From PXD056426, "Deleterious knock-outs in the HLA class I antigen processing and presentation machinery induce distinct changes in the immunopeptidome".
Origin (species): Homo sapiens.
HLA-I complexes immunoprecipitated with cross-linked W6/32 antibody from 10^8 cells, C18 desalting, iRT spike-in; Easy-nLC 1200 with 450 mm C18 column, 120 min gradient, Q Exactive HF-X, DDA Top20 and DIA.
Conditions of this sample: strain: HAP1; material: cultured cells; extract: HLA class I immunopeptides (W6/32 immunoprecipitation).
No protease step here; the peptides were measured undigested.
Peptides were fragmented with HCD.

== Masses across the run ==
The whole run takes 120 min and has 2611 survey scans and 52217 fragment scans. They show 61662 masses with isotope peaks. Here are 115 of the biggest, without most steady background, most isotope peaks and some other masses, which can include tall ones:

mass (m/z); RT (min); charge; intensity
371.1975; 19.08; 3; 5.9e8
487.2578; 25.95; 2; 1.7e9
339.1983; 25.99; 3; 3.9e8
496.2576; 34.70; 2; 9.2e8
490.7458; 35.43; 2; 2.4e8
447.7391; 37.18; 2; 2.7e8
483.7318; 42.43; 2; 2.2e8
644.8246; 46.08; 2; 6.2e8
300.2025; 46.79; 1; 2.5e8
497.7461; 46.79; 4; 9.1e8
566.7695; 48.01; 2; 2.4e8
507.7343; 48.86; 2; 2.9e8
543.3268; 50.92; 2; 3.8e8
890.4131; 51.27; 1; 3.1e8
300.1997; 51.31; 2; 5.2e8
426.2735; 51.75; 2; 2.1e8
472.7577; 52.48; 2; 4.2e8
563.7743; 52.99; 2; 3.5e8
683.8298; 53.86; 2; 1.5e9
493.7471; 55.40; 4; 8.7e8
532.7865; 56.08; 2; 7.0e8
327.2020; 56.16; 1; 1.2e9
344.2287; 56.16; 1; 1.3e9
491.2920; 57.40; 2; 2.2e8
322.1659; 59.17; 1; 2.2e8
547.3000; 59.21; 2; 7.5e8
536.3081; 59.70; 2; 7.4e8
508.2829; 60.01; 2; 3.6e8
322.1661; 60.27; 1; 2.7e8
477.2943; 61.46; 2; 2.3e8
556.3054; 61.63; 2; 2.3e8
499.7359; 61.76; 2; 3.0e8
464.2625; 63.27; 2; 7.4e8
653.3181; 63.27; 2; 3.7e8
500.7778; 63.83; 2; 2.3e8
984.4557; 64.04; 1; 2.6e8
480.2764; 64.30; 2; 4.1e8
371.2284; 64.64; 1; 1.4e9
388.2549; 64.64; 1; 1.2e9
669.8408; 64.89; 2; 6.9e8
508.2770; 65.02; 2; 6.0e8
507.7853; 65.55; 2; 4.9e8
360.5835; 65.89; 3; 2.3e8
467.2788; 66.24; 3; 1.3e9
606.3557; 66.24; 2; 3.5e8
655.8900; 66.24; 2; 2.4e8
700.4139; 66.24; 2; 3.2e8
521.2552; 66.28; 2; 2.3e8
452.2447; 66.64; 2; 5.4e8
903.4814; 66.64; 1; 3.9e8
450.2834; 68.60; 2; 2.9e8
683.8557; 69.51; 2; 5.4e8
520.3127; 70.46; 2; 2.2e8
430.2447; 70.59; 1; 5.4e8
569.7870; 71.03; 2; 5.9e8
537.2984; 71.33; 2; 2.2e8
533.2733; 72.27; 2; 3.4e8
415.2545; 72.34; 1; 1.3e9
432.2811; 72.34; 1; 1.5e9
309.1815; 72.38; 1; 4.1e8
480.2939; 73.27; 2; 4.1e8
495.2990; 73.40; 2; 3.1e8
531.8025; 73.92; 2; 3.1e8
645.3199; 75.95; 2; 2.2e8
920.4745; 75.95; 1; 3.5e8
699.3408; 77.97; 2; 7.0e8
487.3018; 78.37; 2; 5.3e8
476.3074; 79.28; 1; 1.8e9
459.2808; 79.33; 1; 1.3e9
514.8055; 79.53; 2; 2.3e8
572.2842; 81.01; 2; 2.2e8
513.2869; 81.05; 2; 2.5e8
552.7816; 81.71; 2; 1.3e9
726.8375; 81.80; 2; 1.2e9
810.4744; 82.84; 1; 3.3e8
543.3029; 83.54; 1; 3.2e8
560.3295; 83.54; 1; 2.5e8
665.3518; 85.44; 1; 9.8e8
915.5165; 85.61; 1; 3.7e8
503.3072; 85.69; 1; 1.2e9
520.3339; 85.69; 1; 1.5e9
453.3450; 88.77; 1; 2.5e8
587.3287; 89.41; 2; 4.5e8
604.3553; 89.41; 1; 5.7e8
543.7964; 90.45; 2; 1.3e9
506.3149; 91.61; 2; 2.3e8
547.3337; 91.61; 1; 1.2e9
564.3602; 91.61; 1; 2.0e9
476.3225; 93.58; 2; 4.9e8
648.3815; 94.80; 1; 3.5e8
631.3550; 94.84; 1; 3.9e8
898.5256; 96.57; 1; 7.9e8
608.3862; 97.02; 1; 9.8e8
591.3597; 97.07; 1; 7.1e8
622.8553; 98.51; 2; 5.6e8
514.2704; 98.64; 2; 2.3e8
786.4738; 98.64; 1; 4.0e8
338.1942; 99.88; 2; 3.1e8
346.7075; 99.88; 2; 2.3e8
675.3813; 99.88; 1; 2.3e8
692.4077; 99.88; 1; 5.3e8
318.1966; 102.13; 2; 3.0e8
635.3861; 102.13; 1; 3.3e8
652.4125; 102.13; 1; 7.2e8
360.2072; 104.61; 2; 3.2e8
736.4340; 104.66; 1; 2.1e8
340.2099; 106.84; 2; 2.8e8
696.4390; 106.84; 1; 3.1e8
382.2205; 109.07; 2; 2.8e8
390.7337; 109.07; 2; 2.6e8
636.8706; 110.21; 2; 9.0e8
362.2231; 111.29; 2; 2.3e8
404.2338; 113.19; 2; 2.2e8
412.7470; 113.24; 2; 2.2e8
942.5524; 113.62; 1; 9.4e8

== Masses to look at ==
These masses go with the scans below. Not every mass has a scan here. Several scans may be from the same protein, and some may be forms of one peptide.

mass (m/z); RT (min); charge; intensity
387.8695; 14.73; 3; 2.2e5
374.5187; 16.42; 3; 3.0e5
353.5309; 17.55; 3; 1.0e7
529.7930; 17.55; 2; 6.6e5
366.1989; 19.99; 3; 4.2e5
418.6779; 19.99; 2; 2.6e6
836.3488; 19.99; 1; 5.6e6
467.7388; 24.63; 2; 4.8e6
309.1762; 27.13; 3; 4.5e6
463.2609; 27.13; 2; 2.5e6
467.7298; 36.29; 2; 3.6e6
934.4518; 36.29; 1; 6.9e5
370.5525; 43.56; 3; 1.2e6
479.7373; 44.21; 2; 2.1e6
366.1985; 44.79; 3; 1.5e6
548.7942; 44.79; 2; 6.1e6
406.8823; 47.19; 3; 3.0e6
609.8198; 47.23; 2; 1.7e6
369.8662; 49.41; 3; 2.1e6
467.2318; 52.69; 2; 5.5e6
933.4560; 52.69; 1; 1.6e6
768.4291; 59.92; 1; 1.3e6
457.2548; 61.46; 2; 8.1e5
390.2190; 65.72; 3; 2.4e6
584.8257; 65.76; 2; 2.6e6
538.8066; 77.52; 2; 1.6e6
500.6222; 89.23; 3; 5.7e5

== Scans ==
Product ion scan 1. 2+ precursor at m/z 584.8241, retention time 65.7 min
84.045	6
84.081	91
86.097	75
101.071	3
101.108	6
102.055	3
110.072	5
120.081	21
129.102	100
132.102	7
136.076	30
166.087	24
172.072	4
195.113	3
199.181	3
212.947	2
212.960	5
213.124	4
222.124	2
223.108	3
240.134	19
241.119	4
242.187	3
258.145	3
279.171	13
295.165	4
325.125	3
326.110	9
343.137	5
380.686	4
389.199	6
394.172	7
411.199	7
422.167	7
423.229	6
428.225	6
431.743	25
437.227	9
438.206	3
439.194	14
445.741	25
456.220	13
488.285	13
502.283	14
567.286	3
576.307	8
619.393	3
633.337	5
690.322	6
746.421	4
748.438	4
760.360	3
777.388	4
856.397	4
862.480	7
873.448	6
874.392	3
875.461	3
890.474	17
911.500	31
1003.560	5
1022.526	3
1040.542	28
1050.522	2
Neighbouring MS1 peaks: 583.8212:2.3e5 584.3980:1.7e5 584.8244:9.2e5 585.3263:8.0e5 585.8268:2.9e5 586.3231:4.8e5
Fragment ions: 166.087 [y1 +F], 279.171 [y2 +I], 619.393 [y5 +RAI], 748.438 [y6 +E], 911.500 [y7 +Y], 1040.542 [y8 +E], 258.145 [b2 +KE], 777.388 [b6], 389.199 [b6²⁺], 890.474 [b7 +I], 445.741 [b7²⁺], 1003.560 [b8 +I], 502.283 [b8²⁺], 1022.526 [y8-H2O], 240.134 [b2-H2O], 241.119 [b2-NH3], 760.360 [b6-NH3], 380.686 [b6-NH3²⁺], 873.448 [b7-NH3], 437.227 [b7-NH3²⁺], 101.108 [a1], 862.480 [a7], 576.307 [precursor-NH3²⁺], 84.045 [E-H2O immonium], 84.081 [K-NH3 immonium], 86.097 [L/I immonium], 102.055 [E immonium], 120.081 [F immonium], 136.076 [Y immonium]
Potential peptides: {"KEYERAIIF": "firm, 99%"}
From: Stomatin (STOM, P27105)

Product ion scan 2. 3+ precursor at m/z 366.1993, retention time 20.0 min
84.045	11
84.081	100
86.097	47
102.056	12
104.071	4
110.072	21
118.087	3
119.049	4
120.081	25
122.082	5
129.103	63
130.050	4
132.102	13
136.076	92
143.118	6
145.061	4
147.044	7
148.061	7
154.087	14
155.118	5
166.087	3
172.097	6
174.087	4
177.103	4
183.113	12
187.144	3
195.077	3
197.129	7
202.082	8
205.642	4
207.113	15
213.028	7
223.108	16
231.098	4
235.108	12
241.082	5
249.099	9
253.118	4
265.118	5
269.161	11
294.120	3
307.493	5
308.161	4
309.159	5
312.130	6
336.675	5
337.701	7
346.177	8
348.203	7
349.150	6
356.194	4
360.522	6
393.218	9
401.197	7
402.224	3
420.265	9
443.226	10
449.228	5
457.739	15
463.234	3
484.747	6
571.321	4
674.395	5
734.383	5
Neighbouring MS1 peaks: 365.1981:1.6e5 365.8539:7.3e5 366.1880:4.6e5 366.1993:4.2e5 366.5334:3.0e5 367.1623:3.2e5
Fragment ions: 132.102 [y1 +L], 269.161 [y2 +H], 356.194 [y3 +S], 443.226 [y4 +S], 571.321 [y5 +K], 734.383 [y6 +Y], 449.228 [y7²⁺ +Y], 484.747 [y8²⁺ +A], 183.113 [b2-NH3], 346.177 [b3-NH3], 360.522 [precursor-NH3³⁺], 294.120 [int SSH-H2O], 312.130 [int SSH], 84.081 [K-NH3 immonium], 86.097 [L/I immonium], 110.072 [H immonium], 136.076 [Y immonium]
Potential peptides: {"KAYYKSSHL": "firm, 99%"}
From: Krueppel-like factor 14 (KLF14, Q8TD94) (or a close relative)

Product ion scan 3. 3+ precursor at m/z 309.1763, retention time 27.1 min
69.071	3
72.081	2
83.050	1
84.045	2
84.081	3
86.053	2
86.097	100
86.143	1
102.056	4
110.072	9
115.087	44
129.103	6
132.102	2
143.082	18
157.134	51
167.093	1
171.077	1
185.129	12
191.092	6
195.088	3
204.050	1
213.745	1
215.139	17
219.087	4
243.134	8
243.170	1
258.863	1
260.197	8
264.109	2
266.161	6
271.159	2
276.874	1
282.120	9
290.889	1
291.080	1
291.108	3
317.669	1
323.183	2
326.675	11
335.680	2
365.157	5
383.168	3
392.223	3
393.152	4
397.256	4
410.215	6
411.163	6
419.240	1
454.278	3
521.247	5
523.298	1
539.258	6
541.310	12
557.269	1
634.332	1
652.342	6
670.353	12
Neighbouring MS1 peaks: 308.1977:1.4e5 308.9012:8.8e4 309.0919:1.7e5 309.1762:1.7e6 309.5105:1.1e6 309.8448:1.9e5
Fragment ions: 132.102 [y1 +L], 260.197 [y2 +K], 397.256 [y3 +H], 454.278 [y4 +G], 541.310 [y5 +S], 271.159 [y5²⁺], 670.353 [y6 +E], 335.680 [y6²⁺], 392.223 [y7²⁺ +I], 143.082 [b2 +AA], 243.170 [y2-NH3], 523.298 [y5-H2O], 652.342 [y6-H2O], 326.675 [y6-H2O²⁺], 115.087 [a2], 157.134 [int AI-CO], 167.093 [int GH-CO], 185.129 [int AI], 195.088 [int GH], 215.139 [int IE-CO], 243.134 [int IE], 264.109 [int SGH-H2O], 266.161 [int HK], 282.120 [int SGH], 323.183 [int GHK], 410.215 [int SGHK], 411.163 [int ESGH], 84.045 [E-H2O immonium], 84.081 [K-NH3 immonium], 86.097 [L/I immonium], 102.056 [E immonium], 110.072 [H immonium]
Potential peptides: {"AAIESGHKL": "firm, 99%"}
From: Peroxisome proliferator-activated receptor gamma coactivator-related protein 1 (PPRC1, Q5VV67)

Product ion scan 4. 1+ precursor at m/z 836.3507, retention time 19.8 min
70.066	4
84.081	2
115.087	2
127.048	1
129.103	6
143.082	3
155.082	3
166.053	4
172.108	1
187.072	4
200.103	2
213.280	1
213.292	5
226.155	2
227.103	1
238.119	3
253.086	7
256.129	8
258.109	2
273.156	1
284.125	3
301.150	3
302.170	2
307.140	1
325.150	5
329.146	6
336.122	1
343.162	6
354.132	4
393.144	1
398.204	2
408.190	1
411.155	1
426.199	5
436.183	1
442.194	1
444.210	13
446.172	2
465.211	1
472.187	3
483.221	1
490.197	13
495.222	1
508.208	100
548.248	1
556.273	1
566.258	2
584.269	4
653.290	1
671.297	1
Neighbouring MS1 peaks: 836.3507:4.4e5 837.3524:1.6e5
Fragment ions: 166.053 [y1 +M[Oxidation]], 253.086 [y2 +S], 354.132 [y3 +T], 411.155 [y4 +G], 508.208 [y5 +P], 143.082 [b2 +AA], 200.103 [b3 +G], 329.146 [b4 +E], 426.199 [b5 +P], 483.221 [b6 +G], 584.269 [b7 +T], 671.297 [b8 +S], 336.122 [y3-H2O], 393.144 [y4-H2O], 444.210 [y5-CH4SO], 490.197 [y5-H2O], 408.190 [b5-H2O], 465.211 [b6-H2O], 566.258 [b7-H2O], 653.290 [b8-H2O], 115.087 [a2], 172.108 [a3], 301.150 [a4], 398.204 [a5], 556.273 [a7], 155.082 [int PG], 187.072 [int GE], 227.103 [int EP], 238.119 [int PGT-H2O], 256.129 [int PGT], 258.109 [int AGE], 284.125 [int GEP], 343.162 [int PGTS], 70.066 [P immonium]
Potential peptides: {"AAGEPGTSM[Oxidation]": "firm, 99%"}
From: E3 ubiquitin-protein ligase BRE1A (RNF20, Q5VTR2)

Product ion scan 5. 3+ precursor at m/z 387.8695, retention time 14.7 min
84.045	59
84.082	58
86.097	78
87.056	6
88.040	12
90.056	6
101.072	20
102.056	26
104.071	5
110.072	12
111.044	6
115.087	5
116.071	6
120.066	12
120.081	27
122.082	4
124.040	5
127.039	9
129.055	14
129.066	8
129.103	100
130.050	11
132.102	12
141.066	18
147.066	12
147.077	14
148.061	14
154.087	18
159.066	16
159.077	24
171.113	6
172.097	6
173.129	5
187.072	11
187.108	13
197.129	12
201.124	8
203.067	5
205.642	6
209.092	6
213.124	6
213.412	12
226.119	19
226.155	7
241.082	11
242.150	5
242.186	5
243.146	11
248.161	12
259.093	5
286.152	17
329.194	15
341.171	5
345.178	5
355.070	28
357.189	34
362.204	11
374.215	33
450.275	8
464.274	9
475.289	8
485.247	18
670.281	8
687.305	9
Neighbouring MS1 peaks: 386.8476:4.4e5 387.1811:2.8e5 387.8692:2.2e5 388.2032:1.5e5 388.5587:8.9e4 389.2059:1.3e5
Fragment ions: 120.066 [y1 +T], 248.161 [y2 +K], 362.204 [y3 +N], 475.289 [y4 +L], 286.152 [b2 +RE], 357.189 [b3 +A], 485.247 [b4 +Q], 687.305 [b6 +SD], 102.056 [y1-H2O], 116.071 [y2-NH3²⁺], 345.178 [y3-NH3], 670.281 [b6-NH3], 329.194 [a3], 84.045 [E-H2O immonium], 84.082 [K-NH3 immonium], 86.097 [L/I immonium], 87.056 [N immonium], 88.040 [D immonium], 101.072 [Q immonium]
Potential peptides: {"REAQSDLNKT": "firm, 99%"}
From: E3 ubiquitin-protein ligase BRE1A (RNF20, Q5VTR2)

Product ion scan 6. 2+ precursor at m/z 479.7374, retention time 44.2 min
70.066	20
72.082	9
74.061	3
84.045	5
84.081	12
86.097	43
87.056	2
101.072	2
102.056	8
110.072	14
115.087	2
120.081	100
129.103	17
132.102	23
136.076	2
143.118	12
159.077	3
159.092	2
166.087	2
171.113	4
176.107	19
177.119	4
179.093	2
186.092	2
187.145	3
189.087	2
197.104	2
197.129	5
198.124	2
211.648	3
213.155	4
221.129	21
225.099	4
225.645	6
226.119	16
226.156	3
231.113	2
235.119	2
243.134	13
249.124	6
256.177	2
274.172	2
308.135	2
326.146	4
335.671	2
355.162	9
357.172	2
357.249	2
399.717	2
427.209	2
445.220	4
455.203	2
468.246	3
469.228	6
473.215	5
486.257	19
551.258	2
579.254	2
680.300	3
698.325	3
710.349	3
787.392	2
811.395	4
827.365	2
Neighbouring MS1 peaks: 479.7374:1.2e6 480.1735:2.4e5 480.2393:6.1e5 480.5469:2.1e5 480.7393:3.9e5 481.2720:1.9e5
Fragment ions: 132.102 [y1 +L], 486.257 [y4 +PQE], 710.349 [y6 +SH], 811.395 [y7 +T], 249.124 [b2 +FT], 473.215 [b4 +SH], 698.325 [b6 +PQ], 827.365 [b7 +E], 243.134 [y2-H2O], 468.246 [y4-H2O], 469.228 [y4-NH3], 231.113 [b2-H2O], 455.203 [b4-H2O], 221.129 [a2], 445.220 [a4], 189.087 [int TS], 197.104 [int SH-CO], 198.124 [int PQ-CO], 225.099 [int SH], 226.119 [int PQ], 235.119 [int HP], 308.135 [int TSH-H2O], 326.146 [int TSH], 355.162 [int PQE], 70.066 [P immonium], 74.061 [T immonium], 84.045 [E-H2O immonium], 86.097 [L/I immonium], 101.072 [Q immonium], 102.056 [E immonium], 110.072 [H immonium], 120.081 [F immonium]
Potential peptides: {"FTSHPQEL": "good, 95%"}
From: Nephrocystin-4 (NPHP4, O75161)

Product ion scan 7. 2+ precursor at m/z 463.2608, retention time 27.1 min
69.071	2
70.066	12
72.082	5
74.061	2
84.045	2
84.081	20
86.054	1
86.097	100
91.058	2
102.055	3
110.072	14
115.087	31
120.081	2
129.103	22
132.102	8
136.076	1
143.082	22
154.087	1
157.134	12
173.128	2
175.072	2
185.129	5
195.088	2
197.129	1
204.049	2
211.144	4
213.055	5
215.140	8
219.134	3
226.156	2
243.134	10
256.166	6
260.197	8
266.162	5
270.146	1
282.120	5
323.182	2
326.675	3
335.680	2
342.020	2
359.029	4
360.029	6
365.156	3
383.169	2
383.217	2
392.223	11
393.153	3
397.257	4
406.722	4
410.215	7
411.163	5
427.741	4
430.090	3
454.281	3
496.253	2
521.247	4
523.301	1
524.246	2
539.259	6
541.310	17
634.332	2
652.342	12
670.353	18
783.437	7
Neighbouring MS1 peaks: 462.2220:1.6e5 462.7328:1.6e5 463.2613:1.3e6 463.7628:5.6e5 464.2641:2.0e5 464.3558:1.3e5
Same neutral mass as scan 3, at another charge and at about the same time. The peaks in common include scan 3's y1, y2, y3, y4, y5, y6, y6²⁺ and y7²⁺.
Fragment ions: 132.102 [y1 +L], 260.197 [y2 +K], 397.257 [y3 +H], 454.281 [y4 +G], 541.310 [y5 +S], 670.353 [y6 +E], 335.680 [y6²⁺], 783.437 [y7 +I], 392.223 [y7²⁺], 427.741 [y8²⁺ +A], 143.082 [b2 +AA], 256.166 [b3 +I], 523.301 [y5-H2O], 652.342 [y6-H2O], 326.675 [y6-H2O²⁺], 383.217 [y7-H2O²⁺], 115.087 [a2], 157.134 [int AI-CO], 185.129 [int AI], 195.088 [int GH], 215.140 [int IE-CO], 243.134 [int IE], 266.162 [int HK], 282.120 [int SGH], 323.182 [int GHK], 410.215 [int SGHK], 411.163 [int ESGH], 84.045 [E-H2O immonium], 84.081 [K-NH3 immonium], 86.097 [L/I immonium], 102.055 [E immonium], 110.072 [H immonium]
Potential peptides: {"AAIESGHKL": "firm, 99%"}
From: Peroxisome proliferator-activated receptor gamma coactivator-related protein 1 (PPRC1, Q5VV67)

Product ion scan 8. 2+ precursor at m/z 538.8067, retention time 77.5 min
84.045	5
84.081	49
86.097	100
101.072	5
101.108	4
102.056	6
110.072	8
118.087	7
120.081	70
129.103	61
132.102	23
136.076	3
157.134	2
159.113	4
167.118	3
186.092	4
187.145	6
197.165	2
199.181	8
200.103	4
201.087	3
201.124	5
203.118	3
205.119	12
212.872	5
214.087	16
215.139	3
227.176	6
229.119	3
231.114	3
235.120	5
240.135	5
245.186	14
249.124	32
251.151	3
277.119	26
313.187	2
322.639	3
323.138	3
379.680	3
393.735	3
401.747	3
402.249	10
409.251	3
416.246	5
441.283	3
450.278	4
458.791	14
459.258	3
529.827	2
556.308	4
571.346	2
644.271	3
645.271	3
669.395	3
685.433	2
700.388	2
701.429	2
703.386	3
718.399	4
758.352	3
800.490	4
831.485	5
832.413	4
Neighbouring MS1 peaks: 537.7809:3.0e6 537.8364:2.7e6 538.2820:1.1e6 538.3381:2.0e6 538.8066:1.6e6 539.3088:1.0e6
Fragment ions: 132.102 [y1 +L], 245.186 [y2 +L], 800.490 [y7], 277.119 [b2 +FE], 227.176 [y2-H2O], 249.124 [a2], 200.103 [int QA], 201.124 [int EV-CO], 229.119 [int EV], 313.187 [int QAL], 441.283 [int KQAL], 84.045 [E-H2O immonium], 84.081 [K-NH3 immonium], 86.097 [L/I immonium], 101.072 [Q immonium], 101.108 [K immonium], 102.056 [E immonium], 120.081 [F immonium]
Potential peptides: {"FEVEKQALL": "fair, 65%", "VTINAGFELL": "speculative, 15%"}
More than one peptide fits the precursor and some of the fragments.
From: Hyaluronan mediated motility receptor (HMMR, O75330), if the peptide is right

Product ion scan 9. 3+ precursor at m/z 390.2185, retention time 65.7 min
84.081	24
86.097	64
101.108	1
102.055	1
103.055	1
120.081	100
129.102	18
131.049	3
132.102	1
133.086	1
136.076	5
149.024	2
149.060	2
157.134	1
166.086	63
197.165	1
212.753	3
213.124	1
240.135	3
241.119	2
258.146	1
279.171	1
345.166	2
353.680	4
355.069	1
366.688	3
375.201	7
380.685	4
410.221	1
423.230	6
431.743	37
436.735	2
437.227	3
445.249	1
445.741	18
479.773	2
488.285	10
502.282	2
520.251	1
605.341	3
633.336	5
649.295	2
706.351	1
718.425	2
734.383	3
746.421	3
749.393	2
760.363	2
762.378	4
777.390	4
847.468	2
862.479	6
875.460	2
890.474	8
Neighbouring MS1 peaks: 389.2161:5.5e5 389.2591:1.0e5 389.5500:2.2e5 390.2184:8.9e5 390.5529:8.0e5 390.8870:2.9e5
The same neutral mass as scan 1, at another charge and at about the same time. Recurring here: scan 1's b2, b6, b7, b7²⁺, b8²⁺, y1 and y2.
Fragment ions: 166.086 [y1 +F], 279.171 [y2 +I], 258.146 [b2 +KE], 706.351 [b5 +YER], 353.680 [b5²⁺], 777.390 [b6 +A], 890.474 [b7 +I], 445.741 [b7²⁺], 502.282 [b8²⁺ +I], 240.135 [b2-H2O], 241.119 [b2-NH3], 345.166 [b5-NH3²⁺], 760.363 [b6-NH3], 380.685 [b6-NH3²⁺], 436.735 [b7-H2O²⁺], 437.227 [b7-NH3²⁺], 101.108 [a1], 749.393 [a6], 862.479 [a7], 520.251 [int YERA], 84.081 [K-NH3 immonium], 86.097 [L/I immonium], 102.055 [E immonium], 120.081 [F immonium], 136.076 [Y immonium]
Potential peptides: {"KEYERAIIF": "firm, 99%"}
From: Stomatin (STOM, P27105)

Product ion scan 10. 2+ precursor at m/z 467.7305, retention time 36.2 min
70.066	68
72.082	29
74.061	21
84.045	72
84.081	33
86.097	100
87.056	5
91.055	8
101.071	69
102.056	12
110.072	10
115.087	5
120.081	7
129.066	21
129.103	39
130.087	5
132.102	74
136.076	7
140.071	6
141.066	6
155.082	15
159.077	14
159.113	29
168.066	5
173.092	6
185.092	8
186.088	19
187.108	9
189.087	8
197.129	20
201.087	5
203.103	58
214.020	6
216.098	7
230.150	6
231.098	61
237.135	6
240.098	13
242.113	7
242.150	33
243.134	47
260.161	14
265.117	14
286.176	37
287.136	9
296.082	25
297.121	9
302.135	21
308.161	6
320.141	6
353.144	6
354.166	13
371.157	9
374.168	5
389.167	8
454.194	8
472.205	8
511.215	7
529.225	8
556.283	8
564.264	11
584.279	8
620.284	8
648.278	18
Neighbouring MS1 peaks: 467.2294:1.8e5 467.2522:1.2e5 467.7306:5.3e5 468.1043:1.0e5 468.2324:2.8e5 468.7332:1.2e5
Fragment ions: 132.102 [y1 +L], 260.161 [y2 +Q], 231.098 [b2 +TE], 302.135 [b3 +A], 389.167 [b4 +S], 242.150 [y2-H2O], 243.134 [y2-NH3], 371.157 [b4-H2O], 472.205 [b5-H2O], 529.225 [b6-H2O], 74.061 [a1], 203.103 [a2], 287.136 [int TGQ], 374.168 [int STGQ], 84.045 [E-H2O immonium], 86.097 [L/I immonium], 101.071 [Q immonium], 102.056 [E immonium]
Potential peptides: {"TEASTGQQL": "firm, 99%"}
From: Mini-chromosome maintenance complex-binding protein (MCMBP, Q9BTE3)

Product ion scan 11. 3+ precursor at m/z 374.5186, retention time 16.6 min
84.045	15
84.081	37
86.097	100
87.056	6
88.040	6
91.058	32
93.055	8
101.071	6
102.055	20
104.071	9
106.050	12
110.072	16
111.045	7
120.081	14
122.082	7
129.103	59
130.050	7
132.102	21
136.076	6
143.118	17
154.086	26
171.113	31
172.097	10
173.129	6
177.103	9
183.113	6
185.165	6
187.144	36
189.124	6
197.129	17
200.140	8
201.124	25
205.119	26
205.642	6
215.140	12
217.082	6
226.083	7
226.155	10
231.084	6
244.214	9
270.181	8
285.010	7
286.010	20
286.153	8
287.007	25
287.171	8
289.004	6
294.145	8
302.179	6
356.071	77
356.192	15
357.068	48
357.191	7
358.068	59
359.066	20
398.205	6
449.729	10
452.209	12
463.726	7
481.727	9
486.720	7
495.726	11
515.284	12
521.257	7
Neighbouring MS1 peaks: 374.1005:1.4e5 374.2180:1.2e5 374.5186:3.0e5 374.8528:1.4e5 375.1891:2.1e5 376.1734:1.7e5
Fragment ions: 132.102 [y1 +I], 286.153 [b2 +RE], 357.191 [b3 +A], 452.209 [b7²⁺], 495.726 [b8²⁺ +S], 201.124 [y2-H2O], 486.720 [b8-H2O²⁺], 84.045 [E-H2O immonium], 86.097 [L/I immonium], 87.056 [N immonium], 102.055 [E immonium]
Potential peptides: {"REAEM[Oxidation]RNSI": "tentative, 55%"}
From: Programmed cell death protein 5 (PDCD5, O14737), if the peptide is right

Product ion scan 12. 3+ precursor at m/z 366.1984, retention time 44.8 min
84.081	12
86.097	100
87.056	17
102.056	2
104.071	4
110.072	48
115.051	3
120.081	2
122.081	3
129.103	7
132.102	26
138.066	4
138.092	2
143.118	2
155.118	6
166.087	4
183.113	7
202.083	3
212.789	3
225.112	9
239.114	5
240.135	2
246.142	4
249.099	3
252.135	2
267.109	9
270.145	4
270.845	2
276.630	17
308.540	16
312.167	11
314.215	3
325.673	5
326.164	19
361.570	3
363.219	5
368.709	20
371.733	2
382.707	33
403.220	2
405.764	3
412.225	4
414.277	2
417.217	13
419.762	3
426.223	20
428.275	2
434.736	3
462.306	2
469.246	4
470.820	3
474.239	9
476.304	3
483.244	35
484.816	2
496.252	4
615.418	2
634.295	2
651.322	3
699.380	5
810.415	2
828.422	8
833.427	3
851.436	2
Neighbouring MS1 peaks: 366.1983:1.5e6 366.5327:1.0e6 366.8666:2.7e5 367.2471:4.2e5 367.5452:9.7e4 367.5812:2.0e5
Fragment ions: 132.102 [y1 +L], 246.142 [y2 +N], 267.109 [b2 +HE], 276.630 [b4²⁺ +ER], 651.322 [b5 +V], 326.164 [b5²⁺], 382.707 [b6²⁺ +I], 851.436 [b7 +S], 426.223 [b7²⁺], 483.244 [b8²⁺ +N], 249.099 [b2-H2O], 634.295 [b5-NH3], 833.427 [b7-H2O], 417.217 [b7-H2O²⁺], 474.239 [b8-H2O²⁺], 239.114 [a2], 202.083 [int SN], 86.097 [L/I immonium], 87.056 [N immonium], 102.056 [E immonium], 110.072 [H immonium]
Potential peptides: {"HEERVISNL": "firm, 99%"}
From: Tuftelin-interacting protein 11 (TFIP11, Q9UBB9)

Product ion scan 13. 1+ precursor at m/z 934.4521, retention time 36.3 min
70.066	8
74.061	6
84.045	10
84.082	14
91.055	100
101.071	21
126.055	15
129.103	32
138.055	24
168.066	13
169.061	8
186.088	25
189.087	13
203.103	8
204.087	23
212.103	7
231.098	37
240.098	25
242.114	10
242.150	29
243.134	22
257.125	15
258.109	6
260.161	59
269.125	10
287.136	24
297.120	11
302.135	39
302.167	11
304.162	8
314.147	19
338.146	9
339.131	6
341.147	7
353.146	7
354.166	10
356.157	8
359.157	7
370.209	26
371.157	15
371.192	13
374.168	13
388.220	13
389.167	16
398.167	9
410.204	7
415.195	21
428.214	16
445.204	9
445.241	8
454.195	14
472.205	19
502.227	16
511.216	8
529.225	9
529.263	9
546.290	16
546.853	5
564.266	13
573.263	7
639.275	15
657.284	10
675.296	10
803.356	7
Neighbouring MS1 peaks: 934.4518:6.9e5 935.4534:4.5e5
The same neutral mass as scan 10, in a different charge state and at about the same time. The peaks in common include scan 10's b2, b3, b4 and y2.
Fragment ions: 260.161 [y2 +QL], 388.220 [y3 +Q], 445.241 [y4 +G], 546.290 [y5 +T], 231.098 [b2 +TE], 302.135 [b3 +A], 389.167 [b4 +S], 675.296 [b7 +TGQ], 803.356 [b8 +Q], 242.150 [y2-H2O], 370.209 [y3-H2O], 428.214 [y4-NH3], 529.263 [y5-NH3], 371.157 [b4-H2O], 472.205 [b5-H2O], 529.225 [b6-H2O], 657.284 [b7-H2O], 74.061 [a1], 203.103 [a2], 269.125 [int TGQ-H2O], 287.136 [int TGQ], 314.147 [int GQQ], 374.168 [int STGQ], 415.195 [int TGQQ], 84.045 [E-H2O immonium], 101.071 [Q immonium]
Potential peptides: {"TEASTGQQL": "firm, 99%"}
From: Mini-chromosome maintenance complex-binding protein (MCMBP, Q9BTE3)

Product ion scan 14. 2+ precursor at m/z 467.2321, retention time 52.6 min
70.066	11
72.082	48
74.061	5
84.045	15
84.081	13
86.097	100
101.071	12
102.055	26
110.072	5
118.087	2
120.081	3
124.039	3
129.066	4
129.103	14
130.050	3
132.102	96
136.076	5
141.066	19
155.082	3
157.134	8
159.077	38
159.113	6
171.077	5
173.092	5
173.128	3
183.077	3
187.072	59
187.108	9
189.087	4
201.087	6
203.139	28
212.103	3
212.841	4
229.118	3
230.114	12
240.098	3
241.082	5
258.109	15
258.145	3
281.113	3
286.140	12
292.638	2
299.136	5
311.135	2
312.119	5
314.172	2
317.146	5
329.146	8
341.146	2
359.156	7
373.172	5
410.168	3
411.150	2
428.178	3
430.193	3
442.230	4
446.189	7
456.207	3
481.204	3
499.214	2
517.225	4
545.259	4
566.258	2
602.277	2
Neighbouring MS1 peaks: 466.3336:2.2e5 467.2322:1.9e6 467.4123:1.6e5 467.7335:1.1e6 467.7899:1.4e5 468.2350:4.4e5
Fragment ions: 132.102 [y1 +L], 203.139 [y2 +A], 187.072 [b2 +GE], 286.140 [b3 +V], 373.172 [b4 +S], 602.277 [b6 +TQ], 314.172 [y3-H2O], 442.230 [y4-H2O], 456.207 [b5-H2O], 159.077 [a2], 258.145 [a3], 159.113 [int VS-CO], 171.077 [int ST-H2O], 173.092 [int EA-CO], 183.077 [int EA-H2O], 187.108 [int VS], 189.087 [int ST], 201.087 [int EA], 212.103 [int TQ-H2O], 229.118 [int EV], 230.114 [int TQ], 240.098 [int QE-H2O], 258.109 [int QE], 299.136 [int STQ-H2O], 311.135 [int QEA-H2O], 317.146 [int STQ], 329.146 [int QEA], 341.146 [int TQE-H2O], 359.156 [int TQE], 430.193 [int TQEA], 446.189 [int STQE], 72.082 [V immonium], 74.061 [T immonium], 84.045 [E-H2O immonium], 86.097 [L/I immonium], 101.071 [Q immonium], 102.055 [E immonium]
Potential peptides: {"GEVSTQEAL": "firm, 98%"}
From: Abasic site processing protein HMCES (HMCES, Q96FZ2)

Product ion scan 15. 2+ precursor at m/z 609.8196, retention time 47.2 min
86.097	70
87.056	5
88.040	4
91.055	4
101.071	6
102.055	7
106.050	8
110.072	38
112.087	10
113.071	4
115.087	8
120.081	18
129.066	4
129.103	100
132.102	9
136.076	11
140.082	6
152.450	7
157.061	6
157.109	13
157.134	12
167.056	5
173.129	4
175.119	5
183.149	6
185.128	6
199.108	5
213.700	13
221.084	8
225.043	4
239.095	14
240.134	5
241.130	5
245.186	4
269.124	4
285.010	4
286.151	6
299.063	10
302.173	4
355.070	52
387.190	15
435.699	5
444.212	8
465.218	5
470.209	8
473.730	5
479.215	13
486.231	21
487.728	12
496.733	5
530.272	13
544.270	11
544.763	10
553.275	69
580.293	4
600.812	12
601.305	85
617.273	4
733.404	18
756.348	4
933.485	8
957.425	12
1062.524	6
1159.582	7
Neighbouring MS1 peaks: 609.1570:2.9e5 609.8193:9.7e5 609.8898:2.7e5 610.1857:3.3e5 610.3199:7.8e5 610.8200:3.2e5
Fragment ions: 132.102 [y1 +L], 245.186 [y2 +I], 733.404 [y6], 933.485 [y8 +AE], 1062.524 [y9 +E], 286.151 [b2 +RE], 486.231 [b4 +AE], 617.273 [b5 +M], 387.190 [b6²⁺ +R], 444.212 [b7²⁺ +N], 487.728 [b8²⁺ +S], 544.270 [b9²⁺ +I], 269.124 [b2-NH3], 756.348 [b6-NH3], 435.699 [b7-NH3²⁺], 957.425 [b8-NH3], 479.215 [b8-NH3²⁺], 600.812 [precursor-H2O²⁺], 601.305 [precursor-NH3²⁺], 86.097 [L/I immonium], 87.056 [N immonium], 102.055 [E immonium], 112.087 [R-NH3 immonium]
Potential peptides: {"REAEMRNSIL": "firm, 99%"}
From: Programmed cell death protein 5 (PDCD5, O14737)

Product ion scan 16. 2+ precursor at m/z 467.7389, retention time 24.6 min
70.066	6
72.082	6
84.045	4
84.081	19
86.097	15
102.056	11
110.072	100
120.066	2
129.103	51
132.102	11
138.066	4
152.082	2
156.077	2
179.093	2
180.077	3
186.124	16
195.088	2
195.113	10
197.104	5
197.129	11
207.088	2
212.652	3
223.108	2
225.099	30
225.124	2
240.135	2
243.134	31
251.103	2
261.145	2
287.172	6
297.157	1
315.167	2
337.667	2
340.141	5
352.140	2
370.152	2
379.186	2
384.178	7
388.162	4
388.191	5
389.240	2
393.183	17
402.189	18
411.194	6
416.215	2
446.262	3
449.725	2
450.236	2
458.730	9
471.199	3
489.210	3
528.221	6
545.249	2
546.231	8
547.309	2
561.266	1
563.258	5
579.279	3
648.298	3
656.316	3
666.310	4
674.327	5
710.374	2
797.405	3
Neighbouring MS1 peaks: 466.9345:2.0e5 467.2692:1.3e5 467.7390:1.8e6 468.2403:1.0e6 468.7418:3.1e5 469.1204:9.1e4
Fragment ions: 132.102 [y1 +L], 261.145 [y2 +E], 389.240 [y3 +K], 446.262 [y4 +G], 547.309 [y5 +T], 710.374 [y6 +Y], 797.405 [y7 +S], 225.099 [b2 +HS], 388.162 [b3 +Y], 489.210 [b4 +T], 546.231 [b5 +G], 674.327 [b6 +K], 337.667 [b6²⁺], 402.189 [b7²⁺ +E], 243.134 [y2-H2O], 207.088 [b2-H2O], 370.152 [b3-H2O], 471.199 [b4-H2O], 528.221 [b5-H2O], 656.316 [b6-H2O], 393.183 [b7-H2O²⁺], 197.104 [a2], 458.730 [precursor-H2O²⁺], 186.124 [int GK], 223.108 [int SY-CO], 251.103 [int SY], 287.172 [int TGK], 297.157 [int GKE-H2O], 315.167 [int GKE], 416.215 [int TGKE], 450.236 [int YTGK], 84.045 [E-H2O immonium], 84.081 [K-NH3 immonium], 86.097 [L/I immonium], 102.056 [E immonium], 110.072 [H immonium]
Potential peptides: {"HSYTGKEL": "firm, 99%"}
From: DENN domain-containing protein 2C (DENND2C, Q68D51)

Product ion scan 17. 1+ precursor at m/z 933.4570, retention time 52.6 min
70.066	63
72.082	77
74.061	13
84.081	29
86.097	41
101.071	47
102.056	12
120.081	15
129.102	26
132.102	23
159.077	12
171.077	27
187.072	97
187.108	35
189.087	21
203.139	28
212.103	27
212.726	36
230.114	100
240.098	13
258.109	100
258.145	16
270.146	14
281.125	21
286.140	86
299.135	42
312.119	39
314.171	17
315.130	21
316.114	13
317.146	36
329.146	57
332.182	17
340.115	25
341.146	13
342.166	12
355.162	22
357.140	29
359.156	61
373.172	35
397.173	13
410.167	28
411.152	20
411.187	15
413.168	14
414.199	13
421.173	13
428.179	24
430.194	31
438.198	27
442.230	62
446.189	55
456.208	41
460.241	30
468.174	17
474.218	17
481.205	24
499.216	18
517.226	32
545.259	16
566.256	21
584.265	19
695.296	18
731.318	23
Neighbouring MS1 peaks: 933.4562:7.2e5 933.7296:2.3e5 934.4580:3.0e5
The same neutral mass as scan 14, at another charge and at about the same time. Recurring here: scan 14's b2, b3, b4, y1 and y2.
Fragment ions: 132.102 [y1 +L], 203.139 [y2 +A], 332.182 [y3 +E], 460.241 [y4 +Q], 187.072 [b2 +GE], 286.140 [b3 +V], 373.172 [b4 +S], 474.218 [b5 +T], 731.318 [b7 +QE], 314.171 [y3-H2O], 442.230 [y4-H2O], 355.162 [b4-H2O], 456.208 [b5-H2O], 584.265 [b6-H2O], 159.077 [a2], 258.145 [a3], 299.135 [int STQ-H2O], 317.146 [int STQ], 329.146 [int QEA], 341.146 [int TQE-H2O], 359.156 [int TQE], 430.194 [int TQEA], 446.189 [int STQE], 72.082 [V immonium], 74.061 [T immonium], 86.097 [L/I immonium], 101.071 [Q immonium], 102.056 [E immonium]
Potential peptides: {"GEVSTQEAL": "firm, 99%"}
From: Abasic site processing protein HMCES (HMCES, Q96FZ2)

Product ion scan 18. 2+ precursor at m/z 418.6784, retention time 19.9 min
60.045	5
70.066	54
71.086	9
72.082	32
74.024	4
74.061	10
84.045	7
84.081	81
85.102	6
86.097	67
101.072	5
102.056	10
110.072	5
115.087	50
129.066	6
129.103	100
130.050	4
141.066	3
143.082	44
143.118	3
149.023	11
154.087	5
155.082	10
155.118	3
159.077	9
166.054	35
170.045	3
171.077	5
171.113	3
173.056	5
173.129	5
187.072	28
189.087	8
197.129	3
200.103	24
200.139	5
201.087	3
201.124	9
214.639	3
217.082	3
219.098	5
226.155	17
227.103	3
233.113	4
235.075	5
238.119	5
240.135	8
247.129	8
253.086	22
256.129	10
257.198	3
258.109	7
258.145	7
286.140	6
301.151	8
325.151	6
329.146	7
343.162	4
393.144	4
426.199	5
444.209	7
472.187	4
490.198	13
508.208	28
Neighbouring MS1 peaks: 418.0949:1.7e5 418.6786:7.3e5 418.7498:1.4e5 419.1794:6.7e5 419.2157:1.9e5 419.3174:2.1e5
Same neutral mass as scan 4, at another charge and at about the same time. Shared peaks include that scan's b2, b3, b4, b5, y1, y2 and y5.
Fragment ions: 166.054 [y1 +M[Oxidation]], 253.086 [y2 +S], 508.208 [y5 +PGT], 143.082 [b2 +AA], 200.103 [b3 +G], 329.146 [b4 +E], 426.199 [b5 +P], 189.087 [y2-CH4SO], 235.075 [y2-H2O], 393.144 [y4-H2O], 444.209 [y5-CH4SO], 490.198 [y5-H2O], 115.087 [a2], 301.151 [a4], 238.119 [int PGT-H2O], 256.129 [int PGT], 258.109 [int AGE], 343.162 [int PGTS], 60.045 [S immonium], 70.066 [P immonium], 74.061 [T immonium], 84.045 [E-H2O immonium], 102.056 [E immonium]
Potential peptides: {"AAGEPGTSM[Oxidation]": "firm, 99%"}
From: E3 ubiquitin-protein ligase BRE1A (RNF20, Q5VTR2)

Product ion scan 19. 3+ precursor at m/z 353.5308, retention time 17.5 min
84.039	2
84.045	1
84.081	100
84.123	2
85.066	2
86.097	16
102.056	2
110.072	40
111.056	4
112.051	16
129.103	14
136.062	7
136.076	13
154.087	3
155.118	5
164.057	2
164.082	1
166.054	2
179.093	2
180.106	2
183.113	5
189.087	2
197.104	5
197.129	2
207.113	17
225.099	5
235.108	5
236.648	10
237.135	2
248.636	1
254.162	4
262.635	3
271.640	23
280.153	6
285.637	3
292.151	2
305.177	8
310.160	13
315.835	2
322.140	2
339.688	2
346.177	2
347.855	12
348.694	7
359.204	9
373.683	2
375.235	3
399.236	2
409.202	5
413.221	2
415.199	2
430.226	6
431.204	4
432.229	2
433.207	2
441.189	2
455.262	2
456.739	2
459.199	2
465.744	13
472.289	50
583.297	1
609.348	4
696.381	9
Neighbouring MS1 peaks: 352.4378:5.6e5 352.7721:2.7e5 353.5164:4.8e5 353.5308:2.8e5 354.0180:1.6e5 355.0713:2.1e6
Fragment ions: 375.235 [y3 +RSL], 472.289 [y4 +P], 236.648 [y4²⁺], 609.348 [y5 +H], 305.177 [y5²⁺], 696.381 [y6 +S], 348.694 [y6²⁺], 430.226 [y7²⁺ +Y], 465.744 [y8²⁺ +A], 455.262 [y4-NH3], 339.688 [y6-H2O²⁺], 456.739 [y8-H2O²⁺], 183.113 [b2-NH3], 346.177 [b3-NH3], 432.229 [b4-H2O], 433.207 [b4-NH3], 285.637 [b5-NH3²⁺], 347.855 [precursor-NH3³⁺], 197.104 [int SH-CO], 207.113 [int AY-CO], 225.099 [int SH], 235.108 [int AY], 254.162 [int PR], 322.140 [int AYS], 459.199 [int AYSH], 84.081 [K-NH3 immonium], 86.097 [L/I immonium], 110.072 [H immonium], 136.076 [Y immonium]
Potential peptides: {"KAYSHPRSL": "firm, 99%"}
From: Zinc finger protein 426 (ZNF426, Q9BUY5)

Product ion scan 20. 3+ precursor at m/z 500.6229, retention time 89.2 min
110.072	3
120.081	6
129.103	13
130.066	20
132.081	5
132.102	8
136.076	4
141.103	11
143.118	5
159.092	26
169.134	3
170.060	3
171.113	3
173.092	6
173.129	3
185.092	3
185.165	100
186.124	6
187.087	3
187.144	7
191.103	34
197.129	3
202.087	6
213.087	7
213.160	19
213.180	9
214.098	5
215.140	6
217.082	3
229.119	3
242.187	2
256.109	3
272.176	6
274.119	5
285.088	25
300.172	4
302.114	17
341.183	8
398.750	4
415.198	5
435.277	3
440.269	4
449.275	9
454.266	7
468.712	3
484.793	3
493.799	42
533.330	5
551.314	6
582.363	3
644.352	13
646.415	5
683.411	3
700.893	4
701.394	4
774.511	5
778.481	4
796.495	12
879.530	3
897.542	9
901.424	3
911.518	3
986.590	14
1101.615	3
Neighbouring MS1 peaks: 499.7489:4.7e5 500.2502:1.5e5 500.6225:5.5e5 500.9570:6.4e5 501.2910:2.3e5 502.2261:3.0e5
Fragment ions: 191.103 [y2 +TA], 533.330 [y5 +KTI], 646.415 [y6 +L], 774.511 [y7 +K], 986.590 [y9 +PD], 493.799 [y9²⁺], 1101.615 [y10 +D], 551.314 [y10²⁺], 644.352 [y11²⁺ +W], 700.893 [y12²⁺ +I], 213.160 [b2 +VI], 173.092 [y2-H2O], 484.793 [y9-H2O²⁺], 185.165 [a2], 185.092 [int DP-CO], 187.144 [int TI-CO], 197.129 [int TI-H2O], 213.087 [int DP], 215.140 [int TI], 242.187 [int KL], 272.176 [int IW-CO], 274.119 [int WD-CO], 300.172 [int IW], 302.114 [int WD], 341.183 [int PDK], 415.198 [int IWD], 454.266 [int PDKL], 582.363 [int PDKLK], 683.411 [int PDKLKT], 159.092 [W immonium], 701.394 [y12²⁺ isotope]
Potential peptides: {"VIWDPDKLKTITA": "firm, 99%"}
From: Dihydropyrimidinase-related protein 1 (CRMP1, Q14194)

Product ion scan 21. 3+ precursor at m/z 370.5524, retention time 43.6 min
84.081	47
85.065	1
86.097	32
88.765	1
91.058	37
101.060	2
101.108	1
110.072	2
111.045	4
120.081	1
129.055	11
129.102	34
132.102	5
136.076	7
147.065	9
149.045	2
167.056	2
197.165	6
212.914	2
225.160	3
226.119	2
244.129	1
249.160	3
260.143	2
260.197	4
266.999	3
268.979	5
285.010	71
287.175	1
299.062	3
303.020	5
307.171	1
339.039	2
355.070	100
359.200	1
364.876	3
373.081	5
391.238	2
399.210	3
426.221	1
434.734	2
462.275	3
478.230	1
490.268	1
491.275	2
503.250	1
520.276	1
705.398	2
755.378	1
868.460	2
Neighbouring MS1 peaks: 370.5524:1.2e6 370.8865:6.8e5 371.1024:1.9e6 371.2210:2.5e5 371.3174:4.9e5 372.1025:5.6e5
Fragment ions: 132.102 [y1 +L], 260.197 [y2 +K], 391.238 [y3 +M], 462.275 [y4 +A], 705.398 [y6 +DK], 868.460 [y7 +Y], 434.734 [y7²⁺], 491.275 [y8²⁺ +I], 520.276 [b4], 287.175 [y5-NH3²⁺], 426.221 [y7-NH3²⁺], 225.160 [b2-NH3], 503.250 [b4-NH3], 101.108 [a1], 364.876 [precursor-NH3³⁺], 84.081 [K-NH3 immonium], 86.097 [L/I immonium], 136.076 [Y immonium]
Potential peptides: {"KIYDKAMKL": "firm, 99%"}
From: Disks large homolog 3 (DLG3, Q92796)

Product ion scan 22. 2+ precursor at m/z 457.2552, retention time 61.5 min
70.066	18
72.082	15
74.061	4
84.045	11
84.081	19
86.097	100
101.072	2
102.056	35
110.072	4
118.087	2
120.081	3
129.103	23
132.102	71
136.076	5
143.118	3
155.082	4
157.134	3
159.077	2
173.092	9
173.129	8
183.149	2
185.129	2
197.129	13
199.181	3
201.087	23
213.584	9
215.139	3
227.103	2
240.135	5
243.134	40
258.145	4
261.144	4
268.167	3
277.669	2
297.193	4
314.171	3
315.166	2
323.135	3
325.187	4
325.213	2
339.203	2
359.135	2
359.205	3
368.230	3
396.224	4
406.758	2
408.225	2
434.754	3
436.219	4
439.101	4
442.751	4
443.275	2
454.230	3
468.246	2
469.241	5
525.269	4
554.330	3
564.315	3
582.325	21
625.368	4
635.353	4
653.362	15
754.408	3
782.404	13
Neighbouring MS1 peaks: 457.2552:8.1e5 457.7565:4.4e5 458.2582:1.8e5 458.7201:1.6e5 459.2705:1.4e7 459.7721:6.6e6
Fragment ions: 132.102 [y1 +L], 261.144 [y2 +E], 258.145 [b2 +KE], 315.166 [b3 +G], 469.241 [b5 +PG], 582.325 [b6 +L], 653.362 [b7 +A], 782.404 [b8 +E], 243.134 [y2-H2O], 314.171 [y3-H2O], 240.135 [b2-H2O], 564.315 [b6-H2O], 635.353 [b7-H2O], 554.330 [a6], 625.368 [a7], 754.408 [a8], 155.082 [int GP], 157.134 [int LA-CO], 173.092 [int AE-CO], 185.129 [int LA], 201.087 [int AE], 268.167 [int PGL], 325.187 [int GPGL], 339.203 [int PGLA], 468.246 [int PGLAE], 70.066 [P immonium], 84.045 [E-H2O immonium], 84.081 [K-NH3 immonium], 86.097 [L/I immonium], 102.056 [E immonium]
Potential peptides: {"KEGPGLAEL": "firm, 99%"}
From: Vacuolar protein sorting-associated protein 51 homolog (VPS51, Q9UID3)

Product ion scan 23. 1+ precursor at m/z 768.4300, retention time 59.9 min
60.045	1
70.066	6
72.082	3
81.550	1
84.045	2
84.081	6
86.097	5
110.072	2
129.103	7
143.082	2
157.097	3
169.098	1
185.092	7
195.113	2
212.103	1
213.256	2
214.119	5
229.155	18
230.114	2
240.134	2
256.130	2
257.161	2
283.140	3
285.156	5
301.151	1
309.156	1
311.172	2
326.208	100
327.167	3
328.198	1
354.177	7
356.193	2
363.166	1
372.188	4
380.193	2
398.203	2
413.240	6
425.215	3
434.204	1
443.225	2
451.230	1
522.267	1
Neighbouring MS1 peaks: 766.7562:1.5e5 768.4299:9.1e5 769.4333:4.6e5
Fragment ions: 229.155 [y2 +PL], 326.208 [y3 +P], 413.240 [y4 +S], 143.082 [b2 +AA], 214.119 [b3 +A], 285.156 [b4 +A], 356.193 [b5 +A], 443.225 [b6 +S], 425.215 [b6-H2O], 522.267 [b7-H2O], 257.161 [a4], 328.198 [a5], 157.097 [int SP-CO], 185.092 [int SP], 195.113 [int PP], 212.103 [int AAS-H2O], 230.114 [int AAS], 256.130 [int ASP], 301.151 [int AAAS], 327.167 [int AASP], 60.045 [S immonium], 70.066 [P immonium], 86.097 [L/I immonium]
Potential peptides: {"AAAAASPPL": "firm, 99%"}
From: Synaptic vesicle membrane protein VAT-1 homolog (VAT1, Q99536)

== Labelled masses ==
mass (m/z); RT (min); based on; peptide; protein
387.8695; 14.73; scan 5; REAQSDLNKT; RNF20
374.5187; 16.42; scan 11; REAEM[Oxidation]RNSI (uncertain); PDCD5, if the peptide is right
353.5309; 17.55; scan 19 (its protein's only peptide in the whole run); KAYSHPRSL; ZNF426 (rests on one peptide)
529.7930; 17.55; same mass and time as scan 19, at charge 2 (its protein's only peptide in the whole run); KAYSHPRSL; ZNF426 (rests on one peptide)
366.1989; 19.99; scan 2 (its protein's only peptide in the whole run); KAYYKSSHL; KLF14 (or a close relative) (rests on one peptide)
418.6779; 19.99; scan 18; AAGEPGTSM[Oxidation]; RNF20
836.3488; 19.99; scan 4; AAGEPGTSM[Oxidation]; RNF20
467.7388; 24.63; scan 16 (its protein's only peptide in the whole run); HSYTGKEL; DENND2C (rests on one peptide)
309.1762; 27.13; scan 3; AAIESGHKL; PPRC1
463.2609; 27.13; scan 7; AAIESGHKL; PPRC1
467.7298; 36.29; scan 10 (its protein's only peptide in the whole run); TEASTGQQL; MCMBP (rests on one peptide)
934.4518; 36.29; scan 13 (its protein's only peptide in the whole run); TEASTGQQL; MCMBP (rests on one peptide)
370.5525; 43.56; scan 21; KIYDKAMKL; DLG3
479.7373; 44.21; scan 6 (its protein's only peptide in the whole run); FTSHPQEL; NPHP4 (rests on one peptide)
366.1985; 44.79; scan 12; HEERVISNL; TFIP11
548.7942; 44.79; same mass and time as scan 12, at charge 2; HEERVISNL; TFIP11
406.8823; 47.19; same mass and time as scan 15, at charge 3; REAEMRNSIL; PDCD5
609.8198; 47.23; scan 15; REAEMRNSIL; PDCD5
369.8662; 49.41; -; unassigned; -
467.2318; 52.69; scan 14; GEVSTQEAL; HMCES
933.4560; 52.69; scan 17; GEVSTQEAL; HMCES
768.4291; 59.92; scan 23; AAAAASPPL; VAT1
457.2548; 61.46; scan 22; KEGPGLAEL; VPS51
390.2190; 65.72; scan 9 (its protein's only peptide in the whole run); KEYERAIIF; STOM (rests on one peptide)
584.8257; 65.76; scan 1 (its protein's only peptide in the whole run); KEYERAIIF; STOM (rests on one peptide)
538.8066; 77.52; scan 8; FEVEKQALL (uncertain); HMMR, if the peptide is right
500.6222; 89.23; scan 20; VIWDPDKLKTITA; CRMP1

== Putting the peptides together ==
- Scans 4, 5 and 18: 2 peptides of E3 ubiquitin-protein ligase BRE1A (RNF20, Q5VTR2). These scans cover residues 9-17 and 502-511 of its 975 residues.